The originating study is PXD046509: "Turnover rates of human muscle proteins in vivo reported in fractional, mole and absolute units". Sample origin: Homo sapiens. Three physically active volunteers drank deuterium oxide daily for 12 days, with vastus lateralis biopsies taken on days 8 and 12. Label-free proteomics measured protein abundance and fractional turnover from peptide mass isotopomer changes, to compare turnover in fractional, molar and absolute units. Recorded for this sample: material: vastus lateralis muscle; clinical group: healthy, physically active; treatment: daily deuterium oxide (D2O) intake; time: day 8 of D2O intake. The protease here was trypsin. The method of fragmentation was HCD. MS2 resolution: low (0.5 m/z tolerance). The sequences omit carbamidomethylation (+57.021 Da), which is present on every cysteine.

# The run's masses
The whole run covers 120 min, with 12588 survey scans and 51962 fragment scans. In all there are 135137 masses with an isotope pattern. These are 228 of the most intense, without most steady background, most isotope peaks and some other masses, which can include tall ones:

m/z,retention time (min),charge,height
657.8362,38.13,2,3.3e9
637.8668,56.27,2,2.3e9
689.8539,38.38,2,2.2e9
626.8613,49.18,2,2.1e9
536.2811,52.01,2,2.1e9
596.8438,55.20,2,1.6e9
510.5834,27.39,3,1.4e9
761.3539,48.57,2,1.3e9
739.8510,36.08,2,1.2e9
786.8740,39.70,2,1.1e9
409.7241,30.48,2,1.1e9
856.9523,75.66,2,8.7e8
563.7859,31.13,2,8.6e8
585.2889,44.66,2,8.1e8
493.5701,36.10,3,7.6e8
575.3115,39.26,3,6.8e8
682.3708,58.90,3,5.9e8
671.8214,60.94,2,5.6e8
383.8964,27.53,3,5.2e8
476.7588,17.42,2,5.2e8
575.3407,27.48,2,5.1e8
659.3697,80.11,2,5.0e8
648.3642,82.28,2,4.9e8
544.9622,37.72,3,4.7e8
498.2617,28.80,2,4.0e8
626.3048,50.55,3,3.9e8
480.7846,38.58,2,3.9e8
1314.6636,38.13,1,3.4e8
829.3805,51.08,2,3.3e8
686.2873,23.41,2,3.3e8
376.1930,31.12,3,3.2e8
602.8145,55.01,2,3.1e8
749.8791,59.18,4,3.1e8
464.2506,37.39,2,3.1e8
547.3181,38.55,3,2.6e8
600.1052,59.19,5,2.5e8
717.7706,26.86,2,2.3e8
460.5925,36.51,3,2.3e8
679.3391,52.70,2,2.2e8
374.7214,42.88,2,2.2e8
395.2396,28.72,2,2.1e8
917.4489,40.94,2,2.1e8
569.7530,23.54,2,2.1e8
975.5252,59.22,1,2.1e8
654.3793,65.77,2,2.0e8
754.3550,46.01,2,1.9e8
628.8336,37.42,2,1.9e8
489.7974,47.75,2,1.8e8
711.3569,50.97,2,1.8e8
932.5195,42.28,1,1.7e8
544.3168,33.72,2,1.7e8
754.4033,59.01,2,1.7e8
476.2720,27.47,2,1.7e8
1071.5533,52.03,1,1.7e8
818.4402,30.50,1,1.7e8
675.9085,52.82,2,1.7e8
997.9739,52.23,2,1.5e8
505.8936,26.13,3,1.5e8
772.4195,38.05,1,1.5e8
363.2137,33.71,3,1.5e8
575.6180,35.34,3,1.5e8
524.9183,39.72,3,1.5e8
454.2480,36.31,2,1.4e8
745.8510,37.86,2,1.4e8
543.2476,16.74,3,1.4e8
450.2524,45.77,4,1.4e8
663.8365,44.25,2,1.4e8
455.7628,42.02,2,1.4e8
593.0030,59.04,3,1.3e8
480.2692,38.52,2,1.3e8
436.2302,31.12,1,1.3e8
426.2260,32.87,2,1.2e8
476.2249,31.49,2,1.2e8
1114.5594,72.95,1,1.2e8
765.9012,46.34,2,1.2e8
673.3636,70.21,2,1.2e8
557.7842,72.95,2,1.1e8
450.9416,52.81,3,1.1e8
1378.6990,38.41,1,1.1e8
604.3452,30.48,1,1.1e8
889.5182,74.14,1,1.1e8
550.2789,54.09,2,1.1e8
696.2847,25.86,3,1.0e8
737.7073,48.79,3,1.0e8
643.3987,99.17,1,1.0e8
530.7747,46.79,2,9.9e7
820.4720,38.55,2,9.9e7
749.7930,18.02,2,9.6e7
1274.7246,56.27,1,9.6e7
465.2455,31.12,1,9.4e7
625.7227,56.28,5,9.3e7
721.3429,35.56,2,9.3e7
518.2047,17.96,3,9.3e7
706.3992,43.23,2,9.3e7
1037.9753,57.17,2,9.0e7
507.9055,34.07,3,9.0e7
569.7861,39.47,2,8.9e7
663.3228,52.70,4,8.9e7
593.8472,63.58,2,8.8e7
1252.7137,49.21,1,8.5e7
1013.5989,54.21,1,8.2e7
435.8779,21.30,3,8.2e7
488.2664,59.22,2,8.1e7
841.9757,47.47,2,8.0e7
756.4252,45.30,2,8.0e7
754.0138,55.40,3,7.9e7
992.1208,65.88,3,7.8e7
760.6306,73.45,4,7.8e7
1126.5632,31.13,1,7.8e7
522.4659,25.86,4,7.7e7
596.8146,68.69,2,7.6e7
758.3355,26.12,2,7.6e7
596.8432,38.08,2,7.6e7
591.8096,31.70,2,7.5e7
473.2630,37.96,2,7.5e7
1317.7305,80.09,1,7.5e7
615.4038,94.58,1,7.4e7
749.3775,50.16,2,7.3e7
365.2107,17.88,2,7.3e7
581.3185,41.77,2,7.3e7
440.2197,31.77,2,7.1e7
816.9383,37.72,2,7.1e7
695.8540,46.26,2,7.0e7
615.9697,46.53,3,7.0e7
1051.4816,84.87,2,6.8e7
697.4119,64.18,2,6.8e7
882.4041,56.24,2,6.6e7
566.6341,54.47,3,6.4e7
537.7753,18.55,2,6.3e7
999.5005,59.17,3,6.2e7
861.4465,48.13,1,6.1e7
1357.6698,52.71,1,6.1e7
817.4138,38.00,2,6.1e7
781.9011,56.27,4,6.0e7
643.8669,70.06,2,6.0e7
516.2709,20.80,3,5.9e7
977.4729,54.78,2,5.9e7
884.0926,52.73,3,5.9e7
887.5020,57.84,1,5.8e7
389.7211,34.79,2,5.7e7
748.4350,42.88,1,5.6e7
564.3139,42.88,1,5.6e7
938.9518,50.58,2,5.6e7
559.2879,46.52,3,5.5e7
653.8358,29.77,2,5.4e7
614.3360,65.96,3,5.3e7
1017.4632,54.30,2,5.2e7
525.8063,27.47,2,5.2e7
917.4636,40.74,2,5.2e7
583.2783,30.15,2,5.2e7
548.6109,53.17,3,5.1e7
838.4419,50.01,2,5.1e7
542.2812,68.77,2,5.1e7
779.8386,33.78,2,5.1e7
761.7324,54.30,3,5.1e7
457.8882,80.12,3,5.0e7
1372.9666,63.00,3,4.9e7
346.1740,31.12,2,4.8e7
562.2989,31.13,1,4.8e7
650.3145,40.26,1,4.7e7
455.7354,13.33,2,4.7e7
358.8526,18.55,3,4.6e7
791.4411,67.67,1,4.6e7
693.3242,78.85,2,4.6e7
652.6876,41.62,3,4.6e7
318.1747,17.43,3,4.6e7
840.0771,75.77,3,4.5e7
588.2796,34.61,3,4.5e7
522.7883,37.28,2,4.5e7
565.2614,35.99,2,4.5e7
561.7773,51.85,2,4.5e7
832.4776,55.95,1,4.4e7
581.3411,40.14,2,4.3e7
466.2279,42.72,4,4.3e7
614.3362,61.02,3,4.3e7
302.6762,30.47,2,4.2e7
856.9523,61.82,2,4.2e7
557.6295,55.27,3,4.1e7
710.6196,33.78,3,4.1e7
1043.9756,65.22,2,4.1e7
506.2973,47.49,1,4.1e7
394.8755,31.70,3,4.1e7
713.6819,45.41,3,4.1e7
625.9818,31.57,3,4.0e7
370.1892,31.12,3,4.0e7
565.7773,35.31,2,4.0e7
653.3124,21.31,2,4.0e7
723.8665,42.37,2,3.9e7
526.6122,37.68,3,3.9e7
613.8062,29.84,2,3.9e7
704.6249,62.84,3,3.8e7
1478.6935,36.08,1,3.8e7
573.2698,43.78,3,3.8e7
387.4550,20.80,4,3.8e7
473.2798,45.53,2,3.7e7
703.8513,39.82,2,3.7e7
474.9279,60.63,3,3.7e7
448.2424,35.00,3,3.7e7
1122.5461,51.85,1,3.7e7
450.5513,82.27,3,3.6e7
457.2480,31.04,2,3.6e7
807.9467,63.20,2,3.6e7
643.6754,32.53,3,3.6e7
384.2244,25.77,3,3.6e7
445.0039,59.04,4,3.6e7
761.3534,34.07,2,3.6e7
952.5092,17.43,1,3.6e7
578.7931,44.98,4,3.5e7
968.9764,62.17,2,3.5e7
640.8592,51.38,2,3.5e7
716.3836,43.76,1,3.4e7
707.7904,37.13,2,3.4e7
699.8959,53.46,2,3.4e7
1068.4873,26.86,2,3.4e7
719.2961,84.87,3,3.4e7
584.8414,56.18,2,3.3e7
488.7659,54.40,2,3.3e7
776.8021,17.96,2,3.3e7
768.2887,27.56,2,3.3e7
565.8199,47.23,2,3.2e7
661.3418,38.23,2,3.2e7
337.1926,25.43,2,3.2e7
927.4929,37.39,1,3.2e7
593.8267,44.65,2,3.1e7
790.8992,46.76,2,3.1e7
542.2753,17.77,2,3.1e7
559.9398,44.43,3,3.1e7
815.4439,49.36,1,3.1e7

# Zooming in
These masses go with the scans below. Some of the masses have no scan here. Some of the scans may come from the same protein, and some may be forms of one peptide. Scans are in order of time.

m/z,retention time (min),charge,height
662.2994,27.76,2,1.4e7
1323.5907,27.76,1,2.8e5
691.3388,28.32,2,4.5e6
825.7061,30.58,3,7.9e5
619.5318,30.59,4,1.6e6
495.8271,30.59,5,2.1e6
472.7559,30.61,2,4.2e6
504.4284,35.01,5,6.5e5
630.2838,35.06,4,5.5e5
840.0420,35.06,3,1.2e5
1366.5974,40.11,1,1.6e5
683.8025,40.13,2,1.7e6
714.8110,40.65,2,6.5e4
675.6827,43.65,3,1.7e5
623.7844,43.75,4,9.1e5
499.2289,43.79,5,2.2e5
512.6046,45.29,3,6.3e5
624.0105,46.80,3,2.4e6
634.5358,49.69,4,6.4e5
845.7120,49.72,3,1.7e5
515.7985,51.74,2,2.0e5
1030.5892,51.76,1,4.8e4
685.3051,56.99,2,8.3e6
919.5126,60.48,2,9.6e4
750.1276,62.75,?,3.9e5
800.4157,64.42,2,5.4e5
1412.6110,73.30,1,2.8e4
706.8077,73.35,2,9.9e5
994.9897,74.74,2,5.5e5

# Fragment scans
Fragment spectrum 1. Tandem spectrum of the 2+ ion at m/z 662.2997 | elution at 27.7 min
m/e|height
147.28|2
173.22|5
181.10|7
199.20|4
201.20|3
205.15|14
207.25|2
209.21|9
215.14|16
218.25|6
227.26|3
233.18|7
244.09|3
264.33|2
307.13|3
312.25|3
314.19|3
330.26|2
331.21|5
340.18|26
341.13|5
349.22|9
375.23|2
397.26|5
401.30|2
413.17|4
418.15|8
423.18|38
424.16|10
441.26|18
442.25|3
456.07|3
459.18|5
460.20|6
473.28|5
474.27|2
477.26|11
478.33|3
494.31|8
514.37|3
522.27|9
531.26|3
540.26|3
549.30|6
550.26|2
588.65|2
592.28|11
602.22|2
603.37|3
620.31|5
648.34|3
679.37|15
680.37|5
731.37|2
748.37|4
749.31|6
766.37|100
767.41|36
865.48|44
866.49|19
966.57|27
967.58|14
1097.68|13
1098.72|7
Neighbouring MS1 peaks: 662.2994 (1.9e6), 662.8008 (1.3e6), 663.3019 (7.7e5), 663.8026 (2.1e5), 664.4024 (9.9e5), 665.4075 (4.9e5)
Peptide call: EPMTVSSDQMAK [high, 99%]
Ions assigned: 147.28 [y1] | 199.20 [a2] | 201.20 [y2-NH3] | 209.21 [b2-H2O] | 218.25 [y2] | 227.26 [b2] | 330.26 [a3] | 340.18 [b3-H2O] | 349.22 [y3] | 441.26 [b4-H2O] | 459.18 [b4] | 460.20 [y4-NH3] | 477.26 [y4] | 478.33 [y4 13C] | 540.26 [b5-H2O] | 549.30 [y10^2] | 592.28 [y5] | 679.37 [y6] | 680.37 [y6 13C] | 748.37 [y7-H2O] | 749.31 [y7-NH3] | 766.37 [y7] | 767.41 [y7 13C] | 865.48 [y8] | 866.49 [y8 13C] | 966.57 [y9] | 967.58 [y9 13C] | 1097.68 [y10] | 1098.72 [y10 13C]

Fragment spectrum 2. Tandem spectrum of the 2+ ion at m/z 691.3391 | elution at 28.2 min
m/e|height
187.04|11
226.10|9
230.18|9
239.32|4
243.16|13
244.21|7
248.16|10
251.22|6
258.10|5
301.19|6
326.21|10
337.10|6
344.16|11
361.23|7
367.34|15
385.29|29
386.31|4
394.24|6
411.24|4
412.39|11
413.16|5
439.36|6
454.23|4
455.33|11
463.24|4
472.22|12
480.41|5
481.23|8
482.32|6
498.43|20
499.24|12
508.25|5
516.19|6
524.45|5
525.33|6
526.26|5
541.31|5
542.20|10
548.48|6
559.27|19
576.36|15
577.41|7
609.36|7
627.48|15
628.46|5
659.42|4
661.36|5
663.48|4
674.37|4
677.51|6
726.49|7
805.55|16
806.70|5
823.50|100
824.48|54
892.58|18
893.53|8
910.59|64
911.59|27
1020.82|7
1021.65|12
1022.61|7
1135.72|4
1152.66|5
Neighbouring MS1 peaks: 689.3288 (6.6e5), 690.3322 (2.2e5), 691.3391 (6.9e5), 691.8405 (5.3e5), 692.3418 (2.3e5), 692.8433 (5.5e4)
Peptide call: (+43.01)-GENQSPVELHTK [fairly high, 85%]
Ions assigned: 230.18 [b2] | 248.16 [y2] | 326.21 [b3-H2O] | 344.16 [b3] | 367.34 [y3-H2O] | 385.29 [y3] | 386.31 [y3 13C] | 412.39 [y7^2] | 454.23 [b4-H2O] | 455.33 [b4-NH3] | 472.22 [b4] | 480.41 [y4-H2O] | 498.43 [y4] | 541.31 [b5-H2O] | 542.20 [b5-NH3] | 559.27 [b5] | 609.36 [y5-H2O] | 627.48 [y5] | 628.46 [y5 13C] | 726.49 [y6] | 805.55 [y7-H2O] | 806.70 [y7-H2O 13C] | 823.50 [y7] | 824.48 [y7 13C] | 892.58 [y8-H2O] | 910.59 [y8] | 911.59 [y8 13C] | 1021.65 [y9-NH3] | 1022.61 [y9-NH3 13C] | 1135.72 [y10-NH3] | 1152.66 [y10]

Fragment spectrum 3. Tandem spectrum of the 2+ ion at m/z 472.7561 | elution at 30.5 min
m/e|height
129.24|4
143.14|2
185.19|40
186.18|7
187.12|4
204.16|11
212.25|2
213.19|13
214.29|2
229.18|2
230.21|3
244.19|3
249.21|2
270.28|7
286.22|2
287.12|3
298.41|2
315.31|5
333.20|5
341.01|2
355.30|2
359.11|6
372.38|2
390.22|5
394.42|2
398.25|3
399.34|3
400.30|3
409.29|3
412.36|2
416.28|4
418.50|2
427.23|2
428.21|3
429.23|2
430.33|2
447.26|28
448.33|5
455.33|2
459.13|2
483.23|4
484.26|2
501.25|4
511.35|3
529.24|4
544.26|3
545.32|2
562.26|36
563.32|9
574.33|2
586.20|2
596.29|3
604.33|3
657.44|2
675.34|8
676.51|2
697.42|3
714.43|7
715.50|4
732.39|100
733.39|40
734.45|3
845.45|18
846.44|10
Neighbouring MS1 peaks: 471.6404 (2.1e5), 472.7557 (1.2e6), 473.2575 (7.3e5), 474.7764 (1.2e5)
Peptide call: VLGIDGGEGK [high, 99%]
Ions assigned: 185.19 [a2] | 204.16 [y2] | 213.19 [b2] | 270.28 [b3] | 333.20 [y3] | 355.30 [a4] | 390.22 [y4] | 447.26 [y5] | 448.33 [y5 13C] | 544.26 [y6-H2O] | 562.26 [y6] | 563.32 [y6 13C] | 675.34 [y7] | 676.51 [y7 13C] | 714.43 [y8-H2O] | 715.50 [y8-H2O 13C] | 732.39 [y8] | 733.39 [y8 13C] | 845.45 [y9] | 846.44 [y9 13C]

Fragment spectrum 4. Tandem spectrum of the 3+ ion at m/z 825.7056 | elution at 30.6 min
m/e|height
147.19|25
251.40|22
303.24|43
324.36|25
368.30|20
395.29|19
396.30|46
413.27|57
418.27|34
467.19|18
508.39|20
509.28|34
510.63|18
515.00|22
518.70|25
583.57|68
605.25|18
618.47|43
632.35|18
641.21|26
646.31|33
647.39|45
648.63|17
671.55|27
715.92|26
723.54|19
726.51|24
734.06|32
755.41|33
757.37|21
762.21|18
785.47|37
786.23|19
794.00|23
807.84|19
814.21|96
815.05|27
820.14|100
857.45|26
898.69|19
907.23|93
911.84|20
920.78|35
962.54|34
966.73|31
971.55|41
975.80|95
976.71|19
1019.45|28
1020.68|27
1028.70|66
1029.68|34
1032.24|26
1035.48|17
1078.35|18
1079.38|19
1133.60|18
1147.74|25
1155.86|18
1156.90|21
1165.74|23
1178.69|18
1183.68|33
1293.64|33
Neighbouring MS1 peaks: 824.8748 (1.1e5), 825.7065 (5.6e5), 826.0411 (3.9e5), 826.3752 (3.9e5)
Peptide call: QFHLHWGSSDDHGSEHTVDGVK [high, 99%]
Ions assigned: 147.19 [y1] | 303.24 [y3] | 395.29 [b3-H2O] | 413.27 [b3] | 418.27 [y4] | 508.39 [b4-H2O] | 509.28 [b4-NH3] | 515.00 [y10^2] | 583.57 [y11^2] | 605.25 [y17^3] | 618.47 [y6] | 641.21 [y12^2] | 734.06 [y20^3] | 755.41 [y7] | 785.47 [y15^2] | 814.21 [y16^2] | 820.14 [parent-H2O^3] | 907.23 [y17^2] | 971.55 [y9] | 975.80 [y18^2] | 1028.70 [y10] | 1032.24 [y19^2]

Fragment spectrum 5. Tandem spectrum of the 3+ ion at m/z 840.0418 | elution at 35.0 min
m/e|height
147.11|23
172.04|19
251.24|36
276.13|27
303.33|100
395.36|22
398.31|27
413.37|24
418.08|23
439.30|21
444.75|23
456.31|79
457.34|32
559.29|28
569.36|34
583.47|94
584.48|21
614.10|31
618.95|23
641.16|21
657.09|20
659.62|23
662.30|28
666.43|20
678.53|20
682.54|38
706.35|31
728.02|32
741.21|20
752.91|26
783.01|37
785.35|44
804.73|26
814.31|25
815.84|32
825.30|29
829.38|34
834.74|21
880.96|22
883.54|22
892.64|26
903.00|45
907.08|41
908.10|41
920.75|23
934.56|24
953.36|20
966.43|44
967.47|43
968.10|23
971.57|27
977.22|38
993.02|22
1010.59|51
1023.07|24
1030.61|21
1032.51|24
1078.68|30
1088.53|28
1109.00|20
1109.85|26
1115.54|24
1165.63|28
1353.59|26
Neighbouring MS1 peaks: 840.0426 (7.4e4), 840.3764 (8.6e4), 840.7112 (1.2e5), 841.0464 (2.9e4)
Relative to scan 4, this peptide measures about 43.01 Da heavier. The peaks in common include that scan's y3, y4, y9, y11^2, y12^2, y15^2, y16^2 and y17^2. Moved by the same mass: scan 4's b3 to 456.31.
Peptide call: (+43.01)-QFHLHWGSSDDHGSEHTVDGVK [fairly high, 85%]
Ions assigned: 147.11 [y1] | 172.04 [b1] | 303.33 [y3] | 418.08 [y4] | 439.30 [b3-NH3] | 456.31 [b3] | 457.34 [b3 13C] | 569.36 [b4] | 583.47 [y11^2] | 641.16 [y12^2] | 706.35 [b5] | 785.35 [y15^2] | 814.31 [y16^2] | 892.64 [b6] | 907.08 [y17^2] | 971.57 [y9] | 1023.07 [y19-H2O^2] | 1165.63 [y11] | 1353.59 [b11]

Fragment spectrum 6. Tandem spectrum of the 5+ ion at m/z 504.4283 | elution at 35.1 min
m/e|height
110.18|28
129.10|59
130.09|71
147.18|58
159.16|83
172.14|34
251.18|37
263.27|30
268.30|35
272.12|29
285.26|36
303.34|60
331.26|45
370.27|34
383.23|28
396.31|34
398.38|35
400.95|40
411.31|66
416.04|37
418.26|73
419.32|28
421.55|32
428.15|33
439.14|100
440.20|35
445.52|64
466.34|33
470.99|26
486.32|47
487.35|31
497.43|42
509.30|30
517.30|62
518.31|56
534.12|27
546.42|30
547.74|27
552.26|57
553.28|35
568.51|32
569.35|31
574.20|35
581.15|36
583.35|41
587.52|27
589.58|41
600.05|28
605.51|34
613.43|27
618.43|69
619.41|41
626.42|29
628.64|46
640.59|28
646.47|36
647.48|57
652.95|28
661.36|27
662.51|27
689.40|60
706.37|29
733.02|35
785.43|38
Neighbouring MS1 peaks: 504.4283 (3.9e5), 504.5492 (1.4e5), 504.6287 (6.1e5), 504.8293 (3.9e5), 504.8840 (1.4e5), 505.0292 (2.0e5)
The same neutral mass as scan 5, in a different charge state and at about the same time. Shared peaks include that scan's b1, b5, y1, y3, y4, y11^2 and y15^2.
Peptide call: (+43.01)-QFHLHWGSSDDHGSEHTVDGVK [medium, 80%]
Ions assigned: 110.18 [immonium H] | 147.18 [y1] | 159.16 [immonium W] | 172.14 [b1] | 285.26 [y3-H2O or b4^2] | 303.34 [y3] | 418.26 [y4] | 419.32 [y4 13C] | 517.30 [y5] | 583.35 [y11^2] | 618.43 [y6] | 706.37 [b5] | 785.43 [y15^2]

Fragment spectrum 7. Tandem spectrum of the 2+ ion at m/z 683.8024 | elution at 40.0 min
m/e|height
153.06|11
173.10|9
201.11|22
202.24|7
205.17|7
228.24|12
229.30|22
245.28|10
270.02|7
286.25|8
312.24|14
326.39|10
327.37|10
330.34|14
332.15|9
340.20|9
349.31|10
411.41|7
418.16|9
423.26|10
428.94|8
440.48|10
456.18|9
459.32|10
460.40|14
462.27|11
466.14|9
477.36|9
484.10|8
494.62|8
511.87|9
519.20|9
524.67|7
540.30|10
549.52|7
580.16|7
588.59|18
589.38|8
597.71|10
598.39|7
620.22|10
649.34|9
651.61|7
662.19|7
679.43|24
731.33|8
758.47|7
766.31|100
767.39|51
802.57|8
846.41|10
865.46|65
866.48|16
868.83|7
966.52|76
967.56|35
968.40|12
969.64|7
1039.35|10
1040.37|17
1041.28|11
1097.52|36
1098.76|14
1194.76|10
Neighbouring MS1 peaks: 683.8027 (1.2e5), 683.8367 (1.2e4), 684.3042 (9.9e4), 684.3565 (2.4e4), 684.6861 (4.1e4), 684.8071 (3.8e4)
Against scan 1, this peptide measures about 43.01 Da heavier. Shared peaks include scan 1's y3, y4, y6, y7, y8, y9, y10 and y10^2. Moved by the same mass: scan 1's b2 to 270.02.
Peptide call: (+43.01)-EPMTVSSDQMAK [fairly high, 90%]
Ions assigned: 173.10 [b1] | 201.11 [y2-NH3] | 270.02 [b2] | 332.15 [y3-NH3] | 340.20 [y6^2] | 349.31 [y3] | 459.32 [y4-H2O] | 477.36 [y4] | 549.52 [y10^2] | 662.19 [y6-NH3] | 679.43 [y6] | 766.31 [y7] | 767.39 [y7 13C] | 865.46 [y8] | 866.48 [y8 13C] | 966.52 [y9] | 967.56 [y9 13C] | 1097.52 [y10] | 1194.76 [y11]

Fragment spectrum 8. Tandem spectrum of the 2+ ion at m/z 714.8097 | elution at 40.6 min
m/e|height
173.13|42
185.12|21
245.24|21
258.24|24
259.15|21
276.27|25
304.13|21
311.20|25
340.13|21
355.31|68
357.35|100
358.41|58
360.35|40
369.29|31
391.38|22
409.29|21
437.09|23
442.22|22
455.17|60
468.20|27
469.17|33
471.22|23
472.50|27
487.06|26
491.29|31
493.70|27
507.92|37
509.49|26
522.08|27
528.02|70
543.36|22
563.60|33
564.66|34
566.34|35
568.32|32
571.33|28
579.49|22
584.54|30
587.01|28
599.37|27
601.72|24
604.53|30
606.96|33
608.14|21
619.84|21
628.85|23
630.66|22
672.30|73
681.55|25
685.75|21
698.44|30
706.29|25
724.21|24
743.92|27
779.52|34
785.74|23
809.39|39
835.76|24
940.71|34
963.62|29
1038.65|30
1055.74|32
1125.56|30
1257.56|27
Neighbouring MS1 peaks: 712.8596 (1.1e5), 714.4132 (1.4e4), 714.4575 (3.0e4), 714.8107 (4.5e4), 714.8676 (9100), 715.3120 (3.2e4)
Peptide call: (+43.01)-EMANMKEEFEK [fairly high, 85%]
Ions assigned: 173.13 [b1] | 258.24 [y2-H2O] | 276.27 [y2] | 304.13 [b2] | 471.22 [b4-H2O] | 528.02 [y8^2] | 563.60 [y9^2] | 628.85 [y10^2] | 681.55 [y5] | 809.39 [y6] | 940.71 [y7] | 1125.56 [y9]

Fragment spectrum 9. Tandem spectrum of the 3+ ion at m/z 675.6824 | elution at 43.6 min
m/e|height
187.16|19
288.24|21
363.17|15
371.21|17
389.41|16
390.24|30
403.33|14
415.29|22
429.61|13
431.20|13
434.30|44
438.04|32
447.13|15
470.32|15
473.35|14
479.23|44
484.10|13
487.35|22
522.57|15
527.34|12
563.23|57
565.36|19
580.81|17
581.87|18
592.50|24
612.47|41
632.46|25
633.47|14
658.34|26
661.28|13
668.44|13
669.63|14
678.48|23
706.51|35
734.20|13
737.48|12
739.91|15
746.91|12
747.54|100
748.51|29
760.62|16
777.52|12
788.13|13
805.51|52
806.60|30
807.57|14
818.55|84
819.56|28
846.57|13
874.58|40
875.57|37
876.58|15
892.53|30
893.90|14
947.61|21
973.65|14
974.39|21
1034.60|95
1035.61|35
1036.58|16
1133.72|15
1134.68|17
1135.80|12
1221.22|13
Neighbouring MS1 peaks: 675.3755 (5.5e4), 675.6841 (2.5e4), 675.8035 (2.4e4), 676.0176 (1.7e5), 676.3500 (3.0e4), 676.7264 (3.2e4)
Peptide call: GGAHGVINVSVSEAAIEASTR [high, 99%]
Ions assigned: 363.17 [y3] | 403.33 [b9^2] | 434.30 [y4] | 438.04 [b10-H2O^2] | 447.13 [b10^2] | 479.23 [b6] | 487.35 [b11-H2O^2] | 563.23 [y5] | 592.50 [b7] | 658.34 [y6-H2O] | 678.48 [a8] | 706.51 [b8] | 747.54 [y7] | 748.51 [y7 13C] | 777.52 [a9] | 805.51 [b9] | 806.60 [b9 13C] | 818.55 [y8] | 819.56 [y8 13C] | 892.53 [b10] | 947.61 [y9] | 1034.60 [y10] | 1035.61 [y10 13C] | 1133.72 [y11]

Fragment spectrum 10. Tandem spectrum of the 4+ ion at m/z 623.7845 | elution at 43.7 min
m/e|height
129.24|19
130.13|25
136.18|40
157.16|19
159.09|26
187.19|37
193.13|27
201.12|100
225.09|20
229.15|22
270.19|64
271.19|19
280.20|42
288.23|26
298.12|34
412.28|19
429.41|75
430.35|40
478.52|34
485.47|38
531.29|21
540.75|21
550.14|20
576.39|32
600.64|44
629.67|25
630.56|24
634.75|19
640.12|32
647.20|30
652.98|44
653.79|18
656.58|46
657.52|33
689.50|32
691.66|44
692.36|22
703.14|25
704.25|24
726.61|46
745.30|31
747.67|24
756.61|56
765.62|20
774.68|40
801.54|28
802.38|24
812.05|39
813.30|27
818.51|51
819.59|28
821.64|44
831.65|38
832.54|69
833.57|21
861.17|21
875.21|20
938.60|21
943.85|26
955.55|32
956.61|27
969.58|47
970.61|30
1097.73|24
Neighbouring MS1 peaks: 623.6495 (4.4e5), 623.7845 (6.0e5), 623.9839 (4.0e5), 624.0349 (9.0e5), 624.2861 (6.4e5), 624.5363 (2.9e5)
Peptide call: EWGYASHNGPDHWHELFPNAK [high, 99%]
Ions assigned: 129.24 [y1-H2O] | 130.13 [y1-NH3] | 136.18 [immonium Y] | 159.09 [immonium W] | 288.23 [a2] | 412.28 [y4-NH3] | 429.41 [y4] | 478.52 [y8^2] | 550.14 [b10^2] | 576.39 [y5] | 600.64 [y15^3] | 629.67 [y16^3] | 640.12 [y10^2] | 689.50 [y6] | 726.61 [y19^3] | 765.62 [y13-H2O^2] | 774.68 [y13^2] | 801.54 [y7-NH3] | 813.30 [b7-H2O] | 818.51 [y7] | 819.59 [y7 13C] | 831.65 [y14^2 or b7] | 938.60 [y8-NH3] | 943.85 [y16^2] | 955.55 [y8]

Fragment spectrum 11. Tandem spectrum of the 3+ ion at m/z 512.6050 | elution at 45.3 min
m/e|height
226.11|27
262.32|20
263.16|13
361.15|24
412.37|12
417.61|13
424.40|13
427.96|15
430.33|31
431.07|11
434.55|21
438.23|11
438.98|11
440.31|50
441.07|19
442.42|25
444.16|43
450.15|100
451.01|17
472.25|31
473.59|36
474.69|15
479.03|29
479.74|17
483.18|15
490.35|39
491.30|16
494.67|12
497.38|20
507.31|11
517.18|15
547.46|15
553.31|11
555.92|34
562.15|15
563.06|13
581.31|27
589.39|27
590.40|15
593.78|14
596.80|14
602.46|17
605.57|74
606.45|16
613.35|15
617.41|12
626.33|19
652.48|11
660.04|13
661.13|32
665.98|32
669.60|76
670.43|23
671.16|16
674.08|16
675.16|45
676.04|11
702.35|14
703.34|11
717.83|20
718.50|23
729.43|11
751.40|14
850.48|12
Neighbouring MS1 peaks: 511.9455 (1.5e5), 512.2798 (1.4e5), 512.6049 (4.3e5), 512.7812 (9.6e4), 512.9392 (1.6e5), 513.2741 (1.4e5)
Peptide call: VVWGTADIMIGFAR [medium, 80%]
Ions assigned: 450.15 [y4] | 451.01 [y4 13C] | 497.38 [y9^2] | 669.60 [y12^2] | 729.43 [b7]

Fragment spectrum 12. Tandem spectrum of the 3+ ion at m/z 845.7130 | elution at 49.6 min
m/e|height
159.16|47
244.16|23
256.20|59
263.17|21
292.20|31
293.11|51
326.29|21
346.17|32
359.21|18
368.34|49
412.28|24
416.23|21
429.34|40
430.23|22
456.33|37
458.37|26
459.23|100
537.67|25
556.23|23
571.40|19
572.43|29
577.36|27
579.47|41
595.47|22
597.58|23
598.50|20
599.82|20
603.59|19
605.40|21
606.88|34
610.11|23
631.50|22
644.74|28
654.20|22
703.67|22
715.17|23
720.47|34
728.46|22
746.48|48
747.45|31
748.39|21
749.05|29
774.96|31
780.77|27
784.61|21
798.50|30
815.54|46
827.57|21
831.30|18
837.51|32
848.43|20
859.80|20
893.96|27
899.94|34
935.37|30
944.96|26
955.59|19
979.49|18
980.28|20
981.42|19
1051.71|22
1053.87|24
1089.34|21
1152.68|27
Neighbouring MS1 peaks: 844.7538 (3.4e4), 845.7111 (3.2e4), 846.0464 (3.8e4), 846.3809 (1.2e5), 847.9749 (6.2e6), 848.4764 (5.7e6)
Peptide call: (+43.01)-EWGYASHNGPDHWHELFPNAK [fairly high, 90%]
Ions assigned: 159.16 [immonium W] | 359.21 [b2] | 412.28 [y4-NH3] | 416.23 [b3] | 429.34 [y4] | 579.47 [b4] | 654.20 [b16^3] | 831.30 [y14^2] | 859.80 [b14^2] | 899.94 [y15^2] | 955.59 [y8] | 980.28 [b16^2] | 1053.87 [b17^2] | 1089.34 [y19^2]

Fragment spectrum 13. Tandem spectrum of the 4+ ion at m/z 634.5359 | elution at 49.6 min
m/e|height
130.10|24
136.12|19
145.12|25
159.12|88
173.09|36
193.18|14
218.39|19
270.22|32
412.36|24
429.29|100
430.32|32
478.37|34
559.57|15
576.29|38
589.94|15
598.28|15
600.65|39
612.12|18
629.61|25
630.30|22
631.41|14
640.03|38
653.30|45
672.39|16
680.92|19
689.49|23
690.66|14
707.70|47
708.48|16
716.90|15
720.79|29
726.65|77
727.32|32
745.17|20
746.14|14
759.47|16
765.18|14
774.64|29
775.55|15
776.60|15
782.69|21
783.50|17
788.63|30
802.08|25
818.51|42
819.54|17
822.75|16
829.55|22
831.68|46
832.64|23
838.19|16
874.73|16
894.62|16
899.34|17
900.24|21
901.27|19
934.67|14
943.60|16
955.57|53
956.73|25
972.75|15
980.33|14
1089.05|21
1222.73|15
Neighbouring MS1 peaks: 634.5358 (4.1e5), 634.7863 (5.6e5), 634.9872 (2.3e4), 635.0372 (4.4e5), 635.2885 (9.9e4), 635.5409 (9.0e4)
Same neutral mass as scan 12, in a different charge state and at about the same time. The peaks in common include scan 12's b16^2, y4, y8, y14^2, y15^2 and y19^2.
Peptide call: (+43.01)-EWGYASHNGPDHWHELFPNAK [fairly high, 85%]
Ions assigned: 130.10 [y1-NH3] | 136.12 [immonium Y] | 145.12 [a1] | 159.12 [immonium W] | 173.09 [b1] | 429.29 [y4] | 430.32 [y4 13C] | 478.37 [y8^2] | 576.29 [y5] | 600.65 [y15^3] | 629.61 [b11^2 or y16^3] | 630.30 [parent-H2O^4] | 640.03 [y10^2] | 653.30 [y17^3] | 672.39 [y6-NH3] | 689.49 [y6] | 707.70 [y18^3] | 726.65 [y19^3] | 774.64 [y13^2] | 788.63 [y20^3] | 818.51 [y7] | 819.54 [y7 13C] | 831.68 [y14^2] | 900.24 [y15^2] | 934.67 [y16-H2O^2] | 943.60 [y16^2] | 955.57 [y8] | 956.73 [y8 13C] | 980.33 [b16^2] | 1089.05 [y19^2]

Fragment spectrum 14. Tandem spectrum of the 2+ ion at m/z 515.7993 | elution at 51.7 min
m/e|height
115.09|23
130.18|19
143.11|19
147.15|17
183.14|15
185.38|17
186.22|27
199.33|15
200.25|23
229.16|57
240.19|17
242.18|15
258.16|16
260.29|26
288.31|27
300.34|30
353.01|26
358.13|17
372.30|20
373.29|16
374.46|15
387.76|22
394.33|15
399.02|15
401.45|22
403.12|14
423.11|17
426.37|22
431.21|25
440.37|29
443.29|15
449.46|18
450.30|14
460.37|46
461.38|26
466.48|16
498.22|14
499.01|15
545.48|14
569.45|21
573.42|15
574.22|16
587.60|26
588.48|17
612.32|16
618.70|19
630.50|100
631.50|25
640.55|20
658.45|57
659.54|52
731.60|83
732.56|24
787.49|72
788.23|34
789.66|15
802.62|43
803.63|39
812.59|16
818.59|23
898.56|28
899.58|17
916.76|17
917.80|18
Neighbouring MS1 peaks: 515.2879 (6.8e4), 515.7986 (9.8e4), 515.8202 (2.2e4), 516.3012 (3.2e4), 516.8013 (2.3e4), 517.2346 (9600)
Peptide call: (+43.01)-ANATGISLIK [fairly high, 90%]
Ions assigned: 115.09 [b1] | 130.18 [y1-NH3] | 147.15 [y1] | 229.16 [b2] | 260.29 [y2] | 300.34 [b3] | 440.37 [b5-H2O] | 460.37 [y4] | 573.42 [y5] | 630.50 [y6] | 631.50 [y6 13C] | 658.45 [b7] | 731.60 [y7] | 732.56 [y7 13C] | 802.62 [y8] | 916.76 [y9]

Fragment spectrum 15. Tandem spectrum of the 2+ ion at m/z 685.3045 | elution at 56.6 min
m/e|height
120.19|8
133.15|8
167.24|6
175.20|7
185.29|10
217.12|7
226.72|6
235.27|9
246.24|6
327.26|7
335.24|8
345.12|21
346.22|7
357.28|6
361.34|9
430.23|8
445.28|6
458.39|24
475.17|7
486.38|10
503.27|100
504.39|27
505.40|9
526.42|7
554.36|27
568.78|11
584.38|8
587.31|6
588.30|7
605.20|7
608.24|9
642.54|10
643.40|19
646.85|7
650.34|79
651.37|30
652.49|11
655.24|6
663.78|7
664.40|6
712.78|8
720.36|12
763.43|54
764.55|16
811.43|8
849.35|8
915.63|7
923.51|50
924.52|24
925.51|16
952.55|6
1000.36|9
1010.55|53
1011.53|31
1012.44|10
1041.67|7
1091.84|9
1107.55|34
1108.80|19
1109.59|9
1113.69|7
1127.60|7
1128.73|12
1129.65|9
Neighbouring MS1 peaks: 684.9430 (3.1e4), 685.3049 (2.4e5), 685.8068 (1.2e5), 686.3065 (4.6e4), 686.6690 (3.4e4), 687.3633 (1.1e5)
Peptide call: FDPSCLFPACR [high, 99%]
Ions assigned: 175.20 [y1] | 235.27 [a2] | 335.24 [y2] | 430.23 [b4-NH3] | 503.27 [y4] | 504.39 [y4 13C] | 554.36 [y9^2] | 650.34 [y5] | 651.37 [y5 13C] | 720.36 [b6] | 763.43 [y6] | 764.55 [y6 13C] | 849.35 [b7-H2O] | 923.51 [y7] | 924.52 [y7 13C] | 1010.55 [y8] | 1011.53 [y8 13C] | 1107.55 [y9]

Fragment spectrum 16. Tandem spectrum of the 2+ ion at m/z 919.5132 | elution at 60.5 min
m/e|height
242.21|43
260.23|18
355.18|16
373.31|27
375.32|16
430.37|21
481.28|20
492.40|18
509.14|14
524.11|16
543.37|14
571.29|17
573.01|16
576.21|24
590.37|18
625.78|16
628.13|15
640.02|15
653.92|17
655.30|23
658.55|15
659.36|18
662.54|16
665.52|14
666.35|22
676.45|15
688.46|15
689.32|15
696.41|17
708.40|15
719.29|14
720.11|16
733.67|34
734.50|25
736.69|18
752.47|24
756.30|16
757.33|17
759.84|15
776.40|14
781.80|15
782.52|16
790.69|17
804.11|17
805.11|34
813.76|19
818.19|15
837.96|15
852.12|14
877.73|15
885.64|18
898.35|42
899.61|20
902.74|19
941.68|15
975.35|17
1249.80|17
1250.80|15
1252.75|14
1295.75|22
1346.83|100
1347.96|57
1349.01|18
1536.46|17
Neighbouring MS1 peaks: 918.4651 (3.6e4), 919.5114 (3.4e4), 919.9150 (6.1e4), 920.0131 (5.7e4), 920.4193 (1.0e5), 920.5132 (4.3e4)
Peptide call: (+43.01)-VVLHPNYSQVDIGLIK [fairly high, 90%]
Ions assigned: 242.21 [b2] | 260.23 [y2] | 355.18 [b3] | 373.31 [y3] | 430.37 [y4] | 492.40 [b4] | 543.37 [y5] | 658.55 [y6] | 733.67 [b13^2 or y13-H2O^2] | 885.64 [y8] | 1249.80 [y11] | 1250.80 [y11 13C] | 1295.75 [b11] | 1346.83 [y12] | 1347.96 [y12 13C]

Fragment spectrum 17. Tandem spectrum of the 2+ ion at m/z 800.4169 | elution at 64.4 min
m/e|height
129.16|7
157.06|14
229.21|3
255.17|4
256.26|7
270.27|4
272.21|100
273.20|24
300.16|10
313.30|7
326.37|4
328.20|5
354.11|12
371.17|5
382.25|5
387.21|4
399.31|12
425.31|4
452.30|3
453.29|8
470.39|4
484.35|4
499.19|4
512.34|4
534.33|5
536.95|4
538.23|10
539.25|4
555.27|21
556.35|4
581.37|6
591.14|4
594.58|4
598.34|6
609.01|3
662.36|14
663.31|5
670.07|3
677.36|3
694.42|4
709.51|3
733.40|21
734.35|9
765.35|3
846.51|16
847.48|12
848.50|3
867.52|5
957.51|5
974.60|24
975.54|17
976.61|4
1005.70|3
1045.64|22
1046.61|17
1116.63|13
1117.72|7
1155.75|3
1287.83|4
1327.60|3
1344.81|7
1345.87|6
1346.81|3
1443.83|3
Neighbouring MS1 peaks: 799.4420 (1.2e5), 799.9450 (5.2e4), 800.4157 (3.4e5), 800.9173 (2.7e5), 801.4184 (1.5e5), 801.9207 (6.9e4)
Peptide call: (+43.01)-IVGGNAAQLAQFDPR [fairly high, 85%]
Ions assigned: 129.16 [a1] | 157.06 [b1] | 255.17 [y2-NH3] | 256.26 [b2] | 272.21 [y2] | 313.30 [b3] | 387.21 [y3] | 484.35 [b5] | 534.33 [y4] | 538.23 [b6-NH3] | 539.25 [b6-NH3 13C] | 555.27 [b6] | 556.35 [b6 13C] | 598.34 [a7] | 662.36 [y5] | 663.31 [y5 13C] | 733.40 [y6] | 734.35 [y6 13C] | 846.51 [y7] | 867.52 [b9] | 957.51 [y8-NH3] | 974.60 [y8] | 975.54 [y8 13C] | 1045.64 [y9] | 1046.61 [y9 13C] | 1116.63 [y10] | 1117.72 [y10 13C] | 1287.83 [y12] | 1327.60 [y13-NH3] | 1344.81 [y13] | 1345.87 [y13 13C] | 1443.83 [y14]

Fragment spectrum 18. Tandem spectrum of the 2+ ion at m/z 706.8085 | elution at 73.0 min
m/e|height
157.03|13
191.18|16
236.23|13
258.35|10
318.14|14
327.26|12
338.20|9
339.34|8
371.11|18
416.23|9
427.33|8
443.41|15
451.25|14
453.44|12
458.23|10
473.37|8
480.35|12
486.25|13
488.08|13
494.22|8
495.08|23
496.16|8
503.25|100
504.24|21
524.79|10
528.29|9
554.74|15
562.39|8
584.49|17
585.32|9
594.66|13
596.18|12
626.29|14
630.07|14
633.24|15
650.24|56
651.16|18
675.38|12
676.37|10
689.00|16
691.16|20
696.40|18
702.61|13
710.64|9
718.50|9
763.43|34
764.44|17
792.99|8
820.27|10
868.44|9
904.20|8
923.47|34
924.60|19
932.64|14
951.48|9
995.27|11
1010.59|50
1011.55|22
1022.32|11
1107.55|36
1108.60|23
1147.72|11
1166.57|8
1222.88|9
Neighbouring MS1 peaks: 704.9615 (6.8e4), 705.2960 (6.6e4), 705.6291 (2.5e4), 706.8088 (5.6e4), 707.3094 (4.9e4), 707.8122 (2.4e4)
Against scan 15, this peptide measures about 43.01 Da heavier. Shared peaks include scan 15's y4, y6, y7, y8 and y9.
Peptide call: (+43.01)-FDPSCLFPACR [fairly high, 90%]
Ions assigned: 191.18 [b1] | 318.14 [y2-NH3] | 486.25 [y4-NH3] | 503.25 [y4] | 504.24 [y4 13C] | 650.24 [b5 or y5] | 763.43 [y6] | 764.44 [y6 13C] | 923.47 [y7] | 924.60 [y7 13C] | 1010.59 [y8] | 1011.55 [y8 13C] | 1107.55 [y9] | 1108.60 [y9 13C]

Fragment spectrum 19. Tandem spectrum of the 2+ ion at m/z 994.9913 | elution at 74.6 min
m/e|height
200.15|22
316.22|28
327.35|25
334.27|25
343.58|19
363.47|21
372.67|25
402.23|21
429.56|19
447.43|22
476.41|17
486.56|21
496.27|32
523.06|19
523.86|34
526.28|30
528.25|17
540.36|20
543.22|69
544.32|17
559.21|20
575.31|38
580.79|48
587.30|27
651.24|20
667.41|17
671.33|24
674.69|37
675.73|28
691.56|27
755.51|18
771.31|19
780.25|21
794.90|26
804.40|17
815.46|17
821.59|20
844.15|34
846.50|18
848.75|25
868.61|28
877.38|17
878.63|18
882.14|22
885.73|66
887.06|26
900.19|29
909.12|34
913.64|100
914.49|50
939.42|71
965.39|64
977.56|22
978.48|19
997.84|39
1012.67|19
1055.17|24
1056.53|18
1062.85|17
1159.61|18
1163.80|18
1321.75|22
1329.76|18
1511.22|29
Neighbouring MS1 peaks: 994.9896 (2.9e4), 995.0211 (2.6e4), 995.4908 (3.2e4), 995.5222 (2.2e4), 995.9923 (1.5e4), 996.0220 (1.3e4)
Peptide call: unidentified

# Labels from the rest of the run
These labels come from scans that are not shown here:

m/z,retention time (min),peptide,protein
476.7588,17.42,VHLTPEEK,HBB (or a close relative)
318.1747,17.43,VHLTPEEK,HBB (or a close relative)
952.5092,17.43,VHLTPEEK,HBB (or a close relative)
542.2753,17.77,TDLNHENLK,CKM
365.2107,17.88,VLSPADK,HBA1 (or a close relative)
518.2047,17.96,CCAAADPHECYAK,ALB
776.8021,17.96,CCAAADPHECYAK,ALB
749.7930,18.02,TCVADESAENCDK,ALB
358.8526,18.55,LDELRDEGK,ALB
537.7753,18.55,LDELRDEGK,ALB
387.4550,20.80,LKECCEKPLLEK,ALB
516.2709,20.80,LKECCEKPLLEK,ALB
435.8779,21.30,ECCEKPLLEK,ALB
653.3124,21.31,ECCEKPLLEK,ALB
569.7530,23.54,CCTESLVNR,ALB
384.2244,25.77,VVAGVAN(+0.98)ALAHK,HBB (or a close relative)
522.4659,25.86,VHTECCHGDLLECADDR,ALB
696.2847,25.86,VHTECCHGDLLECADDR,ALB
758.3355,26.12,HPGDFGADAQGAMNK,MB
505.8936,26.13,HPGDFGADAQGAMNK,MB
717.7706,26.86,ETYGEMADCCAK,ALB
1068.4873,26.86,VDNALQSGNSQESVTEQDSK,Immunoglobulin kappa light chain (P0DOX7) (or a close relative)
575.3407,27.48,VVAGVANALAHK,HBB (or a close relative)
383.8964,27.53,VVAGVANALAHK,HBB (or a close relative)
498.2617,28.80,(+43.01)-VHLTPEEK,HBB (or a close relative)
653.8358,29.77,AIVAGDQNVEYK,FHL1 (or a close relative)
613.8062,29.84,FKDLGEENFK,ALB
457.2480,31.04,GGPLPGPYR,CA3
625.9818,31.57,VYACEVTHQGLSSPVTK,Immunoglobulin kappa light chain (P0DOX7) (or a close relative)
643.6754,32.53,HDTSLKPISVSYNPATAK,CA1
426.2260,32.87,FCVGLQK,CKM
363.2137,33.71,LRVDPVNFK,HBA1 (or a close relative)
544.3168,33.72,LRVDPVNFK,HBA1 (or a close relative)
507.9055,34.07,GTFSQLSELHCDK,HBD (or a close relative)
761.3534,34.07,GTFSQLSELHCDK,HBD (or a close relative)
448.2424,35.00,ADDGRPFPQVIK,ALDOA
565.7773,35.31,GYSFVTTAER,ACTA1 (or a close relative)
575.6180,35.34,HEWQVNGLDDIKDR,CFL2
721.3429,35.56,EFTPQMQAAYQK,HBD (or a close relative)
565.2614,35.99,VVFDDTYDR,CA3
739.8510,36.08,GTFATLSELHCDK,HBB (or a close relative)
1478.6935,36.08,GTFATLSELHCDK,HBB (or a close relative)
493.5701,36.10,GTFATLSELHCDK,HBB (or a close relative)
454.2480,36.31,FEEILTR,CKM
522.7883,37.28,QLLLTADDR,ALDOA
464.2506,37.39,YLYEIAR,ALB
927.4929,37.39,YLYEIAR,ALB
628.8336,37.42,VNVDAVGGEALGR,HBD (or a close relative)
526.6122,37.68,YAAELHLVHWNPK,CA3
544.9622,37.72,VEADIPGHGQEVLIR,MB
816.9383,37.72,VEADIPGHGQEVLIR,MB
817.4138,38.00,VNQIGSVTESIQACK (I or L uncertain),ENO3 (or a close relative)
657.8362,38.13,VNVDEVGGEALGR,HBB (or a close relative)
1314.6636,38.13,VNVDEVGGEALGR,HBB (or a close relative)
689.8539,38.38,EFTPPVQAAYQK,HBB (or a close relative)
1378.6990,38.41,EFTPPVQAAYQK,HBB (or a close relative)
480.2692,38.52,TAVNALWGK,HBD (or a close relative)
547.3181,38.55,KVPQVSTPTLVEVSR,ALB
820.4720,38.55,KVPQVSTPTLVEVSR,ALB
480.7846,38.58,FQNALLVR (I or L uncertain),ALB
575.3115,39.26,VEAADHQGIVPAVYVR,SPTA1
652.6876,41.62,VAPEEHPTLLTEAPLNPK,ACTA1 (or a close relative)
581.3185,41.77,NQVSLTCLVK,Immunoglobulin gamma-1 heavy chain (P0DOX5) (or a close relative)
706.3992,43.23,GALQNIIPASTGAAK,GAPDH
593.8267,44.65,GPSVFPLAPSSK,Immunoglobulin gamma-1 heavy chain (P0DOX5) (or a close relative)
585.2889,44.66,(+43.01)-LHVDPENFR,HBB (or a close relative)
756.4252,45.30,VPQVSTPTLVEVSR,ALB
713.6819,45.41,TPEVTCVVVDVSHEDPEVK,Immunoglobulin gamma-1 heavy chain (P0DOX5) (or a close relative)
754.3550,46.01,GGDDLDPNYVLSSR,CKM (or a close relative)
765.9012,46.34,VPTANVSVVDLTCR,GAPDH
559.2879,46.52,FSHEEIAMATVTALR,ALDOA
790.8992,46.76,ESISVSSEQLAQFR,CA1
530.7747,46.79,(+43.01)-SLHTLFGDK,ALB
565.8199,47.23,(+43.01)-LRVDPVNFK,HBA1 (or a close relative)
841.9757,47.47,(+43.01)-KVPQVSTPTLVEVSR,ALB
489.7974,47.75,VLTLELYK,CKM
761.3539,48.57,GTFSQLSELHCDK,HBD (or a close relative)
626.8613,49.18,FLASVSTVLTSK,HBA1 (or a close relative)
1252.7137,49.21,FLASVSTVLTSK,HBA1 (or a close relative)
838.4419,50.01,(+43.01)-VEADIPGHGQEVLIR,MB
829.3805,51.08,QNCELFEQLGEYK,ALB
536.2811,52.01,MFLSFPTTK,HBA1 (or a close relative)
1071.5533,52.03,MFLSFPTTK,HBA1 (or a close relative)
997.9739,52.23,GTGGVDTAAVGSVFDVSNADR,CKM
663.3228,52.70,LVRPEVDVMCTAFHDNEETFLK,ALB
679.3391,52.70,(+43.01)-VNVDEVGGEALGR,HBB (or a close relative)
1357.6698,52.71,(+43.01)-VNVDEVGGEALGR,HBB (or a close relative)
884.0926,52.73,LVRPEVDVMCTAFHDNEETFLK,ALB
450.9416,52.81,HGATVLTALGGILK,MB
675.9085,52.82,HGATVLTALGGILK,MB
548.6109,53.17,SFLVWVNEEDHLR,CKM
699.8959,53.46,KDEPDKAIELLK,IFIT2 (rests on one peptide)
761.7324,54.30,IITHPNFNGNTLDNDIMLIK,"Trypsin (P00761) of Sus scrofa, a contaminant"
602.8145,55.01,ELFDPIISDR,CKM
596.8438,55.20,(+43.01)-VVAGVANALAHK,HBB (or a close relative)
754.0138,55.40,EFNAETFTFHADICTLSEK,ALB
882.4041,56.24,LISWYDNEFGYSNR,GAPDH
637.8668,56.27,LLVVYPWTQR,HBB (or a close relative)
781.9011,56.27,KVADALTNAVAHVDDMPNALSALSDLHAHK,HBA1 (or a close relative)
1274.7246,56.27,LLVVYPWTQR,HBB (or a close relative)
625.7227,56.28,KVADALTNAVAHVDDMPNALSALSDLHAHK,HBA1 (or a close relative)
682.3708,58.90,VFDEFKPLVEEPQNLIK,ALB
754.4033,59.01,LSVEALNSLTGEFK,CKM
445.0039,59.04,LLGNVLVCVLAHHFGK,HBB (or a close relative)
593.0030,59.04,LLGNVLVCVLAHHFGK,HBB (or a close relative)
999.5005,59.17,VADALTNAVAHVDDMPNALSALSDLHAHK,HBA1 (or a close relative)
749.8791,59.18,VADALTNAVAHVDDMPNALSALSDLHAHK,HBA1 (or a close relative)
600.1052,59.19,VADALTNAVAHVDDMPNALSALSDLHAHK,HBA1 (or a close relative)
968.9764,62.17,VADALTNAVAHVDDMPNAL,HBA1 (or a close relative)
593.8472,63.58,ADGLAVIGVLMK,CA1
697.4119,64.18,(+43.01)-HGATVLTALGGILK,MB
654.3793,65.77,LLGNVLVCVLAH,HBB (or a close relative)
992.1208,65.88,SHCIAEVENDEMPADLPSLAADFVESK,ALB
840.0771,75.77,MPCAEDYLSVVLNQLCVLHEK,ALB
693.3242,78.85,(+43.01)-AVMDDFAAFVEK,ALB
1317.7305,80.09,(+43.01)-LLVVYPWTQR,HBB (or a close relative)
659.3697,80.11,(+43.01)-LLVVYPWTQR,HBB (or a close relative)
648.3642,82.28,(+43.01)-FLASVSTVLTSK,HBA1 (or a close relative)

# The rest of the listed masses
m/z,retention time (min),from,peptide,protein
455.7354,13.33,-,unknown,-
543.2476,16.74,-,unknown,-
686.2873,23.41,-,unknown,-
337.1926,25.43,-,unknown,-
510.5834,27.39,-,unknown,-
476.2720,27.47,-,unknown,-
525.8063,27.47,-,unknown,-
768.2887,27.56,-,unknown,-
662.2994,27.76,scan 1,EPMTVSSDQMAK,CA3
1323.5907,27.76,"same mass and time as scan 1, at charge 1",EPMTVSSDQMAK,CA3
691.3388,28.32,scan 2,(+43.01)-GENQSPVELHTK,CA3
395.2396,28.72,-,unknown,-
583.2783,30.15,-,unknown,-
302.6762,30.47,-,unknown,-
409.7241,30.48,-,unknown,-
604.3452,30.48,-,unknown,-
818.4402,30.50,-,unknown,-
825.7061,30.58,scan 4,QFHLHWGSSDDHGSEHTVDGVK,CA3
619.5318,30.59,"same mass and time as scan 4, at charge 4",QFHLHWGSSDDHGSEHTVDGVK,CA3
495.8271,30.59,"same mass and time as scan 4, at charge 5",QFHLHWGSSDDHGSEHTVDGVK,CA3
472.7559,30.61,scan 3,VLGIDGGEGK,"ADH1 of Saccharomyces cerevisiae, a contaminant"
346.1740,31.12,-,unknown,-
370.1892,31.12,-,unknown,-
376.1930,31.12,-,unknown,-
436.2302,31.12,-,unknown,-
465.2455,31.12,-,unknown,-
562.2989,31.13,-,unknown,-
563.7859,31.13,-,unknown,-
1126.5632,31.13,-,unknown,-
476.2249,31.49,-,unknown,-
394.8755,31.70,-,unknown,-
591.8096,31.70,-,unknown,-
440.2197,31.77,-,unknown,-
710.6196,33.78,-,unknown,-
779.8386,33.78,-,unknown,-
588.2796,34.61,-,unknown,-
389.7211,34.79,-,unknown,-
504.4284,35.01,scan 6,(+43.01)-QFHLHWGSSDDHGSEHTVDGVK (uncertain),"CA3, if the peptide is right"
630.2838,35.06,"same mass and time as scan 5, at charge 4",(+43.01)-QFHLHWGSSDDHGSEHTVDGVK,CA3
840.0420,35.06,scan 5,(+43.01)-QFHLHWGSSDDHGSEHTVDGVK,CA3
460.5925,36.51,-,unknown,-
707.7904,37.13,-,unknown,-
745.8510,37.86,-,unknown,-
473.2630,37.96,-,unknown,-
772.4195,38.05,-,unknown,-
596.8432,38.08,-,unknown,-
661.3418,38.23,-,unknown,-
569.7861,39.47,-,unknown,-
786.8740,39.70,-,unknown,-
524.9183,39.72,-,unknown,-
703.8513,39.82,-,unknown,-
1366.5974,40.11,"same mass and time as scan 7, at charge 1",(+43.01)-EPMTVSSDQMAK,CA3
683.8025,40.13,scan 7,(+43.01)-EPMTVSSDQMAK,CA3
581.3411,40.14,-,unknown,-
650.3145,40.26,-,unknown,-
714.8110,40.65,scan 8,(+43.01)-EMANMKEEFEK,MYH1 (or a close relative)
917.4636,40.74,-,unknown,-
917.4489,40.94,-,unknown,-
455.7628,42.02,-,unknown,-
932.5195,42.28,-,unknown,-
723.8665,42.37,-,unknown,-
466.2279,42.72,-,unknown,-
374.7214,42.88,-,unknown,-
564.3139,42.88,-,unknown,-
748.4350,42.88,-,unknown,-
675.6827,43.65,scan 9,GGAHGVINVSVSEAAIEASTR,"ADH1 of Saccharomyces cerevisiae, a contaminant"
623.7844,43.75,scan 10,EWGYASHNGPDHWHELFPNAK,CA3
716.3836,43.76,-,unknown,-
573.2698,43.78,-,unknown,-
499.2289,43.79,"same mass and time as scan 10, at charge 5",EWGYASHNGPDHWHELFPNAK,CA3
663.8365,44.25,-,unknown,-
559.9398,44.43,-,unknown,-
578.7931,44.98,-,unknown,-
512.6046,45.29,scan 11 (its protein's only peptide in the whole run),VVWGTADIMIGFAR (uncertain),"MMP7, if the peptide is right (rests on one peptide)"
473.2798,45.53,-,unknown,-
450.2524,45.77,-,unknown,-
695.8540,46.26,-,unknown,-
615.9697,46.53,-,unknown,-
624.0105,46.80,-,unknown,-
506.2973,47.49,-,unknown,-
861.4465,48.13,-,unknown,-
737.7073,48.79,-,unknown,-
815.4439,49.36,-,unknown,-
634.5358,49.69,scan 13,(+43.01)-EWGYASHNGPDHWHELFPNAK,CA3
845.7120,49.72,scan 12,(+43.01)-EWGYASHNGPDHWHELFPNAK,CA3
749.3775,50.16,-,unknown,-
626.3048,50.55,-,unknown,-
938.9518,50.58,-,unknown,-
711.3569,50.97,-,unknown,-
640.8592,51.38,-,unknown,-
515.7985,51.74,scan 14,(+43.01)-ANATGISLIK,GPD1
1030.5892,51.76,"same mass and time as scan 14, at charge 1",(+43.01)-ANATGISLIK,GPD1
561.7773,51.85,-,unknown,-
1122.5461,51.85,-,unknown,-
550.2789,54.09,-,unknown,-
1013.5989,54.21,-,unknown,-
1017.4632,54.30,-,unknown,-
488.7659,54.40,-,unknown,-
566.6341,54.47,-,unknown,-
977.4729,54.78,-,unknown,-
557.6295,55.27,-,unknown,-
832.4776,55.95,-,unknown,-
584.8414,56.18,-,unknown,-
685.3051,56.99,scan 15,FDPSCLFPACR,CA3
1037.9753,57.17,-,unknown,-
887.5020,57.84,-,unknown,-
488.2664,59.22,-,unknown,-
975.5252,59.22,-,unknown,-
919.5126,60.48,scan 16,(+43.01)-VVLHPNYSQVDIGLIK,HP
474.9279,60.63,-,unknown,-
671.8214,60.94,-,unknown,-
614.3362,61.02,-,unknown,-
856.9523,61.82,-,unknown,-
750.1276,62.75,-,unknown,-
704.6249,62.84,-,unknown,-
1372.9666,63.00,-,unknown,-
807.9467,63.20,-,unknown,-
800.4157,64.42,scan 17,(+43.01)-IVGGNAAQLAQFDPR,GPD1
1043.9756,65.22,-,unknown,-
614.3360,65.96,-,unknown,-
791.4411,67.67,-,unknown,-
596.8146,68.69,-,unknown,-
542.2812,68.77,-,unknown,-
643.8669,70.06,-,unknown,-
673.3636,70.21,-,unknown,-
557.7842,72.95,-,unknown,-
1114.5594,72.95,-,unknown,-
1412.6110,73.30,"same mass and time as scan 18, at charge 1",(+43.01)-FDPSCLFPACR,CA3
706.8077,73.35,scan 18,(+43.01)-FDPSCLFPACR,CA3
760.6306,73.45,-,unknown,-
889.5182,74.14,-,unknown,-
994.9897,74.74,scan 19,unknown,-
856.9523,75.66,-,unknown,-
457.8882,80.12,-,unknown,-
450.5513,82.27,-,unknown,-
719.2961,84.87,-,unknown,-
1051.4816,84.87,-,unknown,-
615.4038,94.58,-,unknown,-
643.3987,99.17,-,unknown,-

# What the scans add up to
- Scans 1, 2, 4, 5, 7, 10, 12, 13, 15 and 18: 5 peptides of Carbonic anhydrase 3 (CA3, P07451). These scans cover residues 4-36, 92-113, 178-188 and 213-224 of its 260 residues. Scan 6 may belong here too.
- Scans 3 and 9: 2 peptides of Alcohol dehydrogenase 1 (ADH1, P00330, Saccharomyces cerevisiae), a common contaminant. These scans cover residues 198-207 and 238-258 of its 348 residues.
- Scans 14 and 17: 2 peptides of Glycerol-3-phosphate dehydrogenase [NAD(+)], cytoplasmic (GPD1, P21695). These scans cover residues 21-35 and 111-120 of its 349 residues.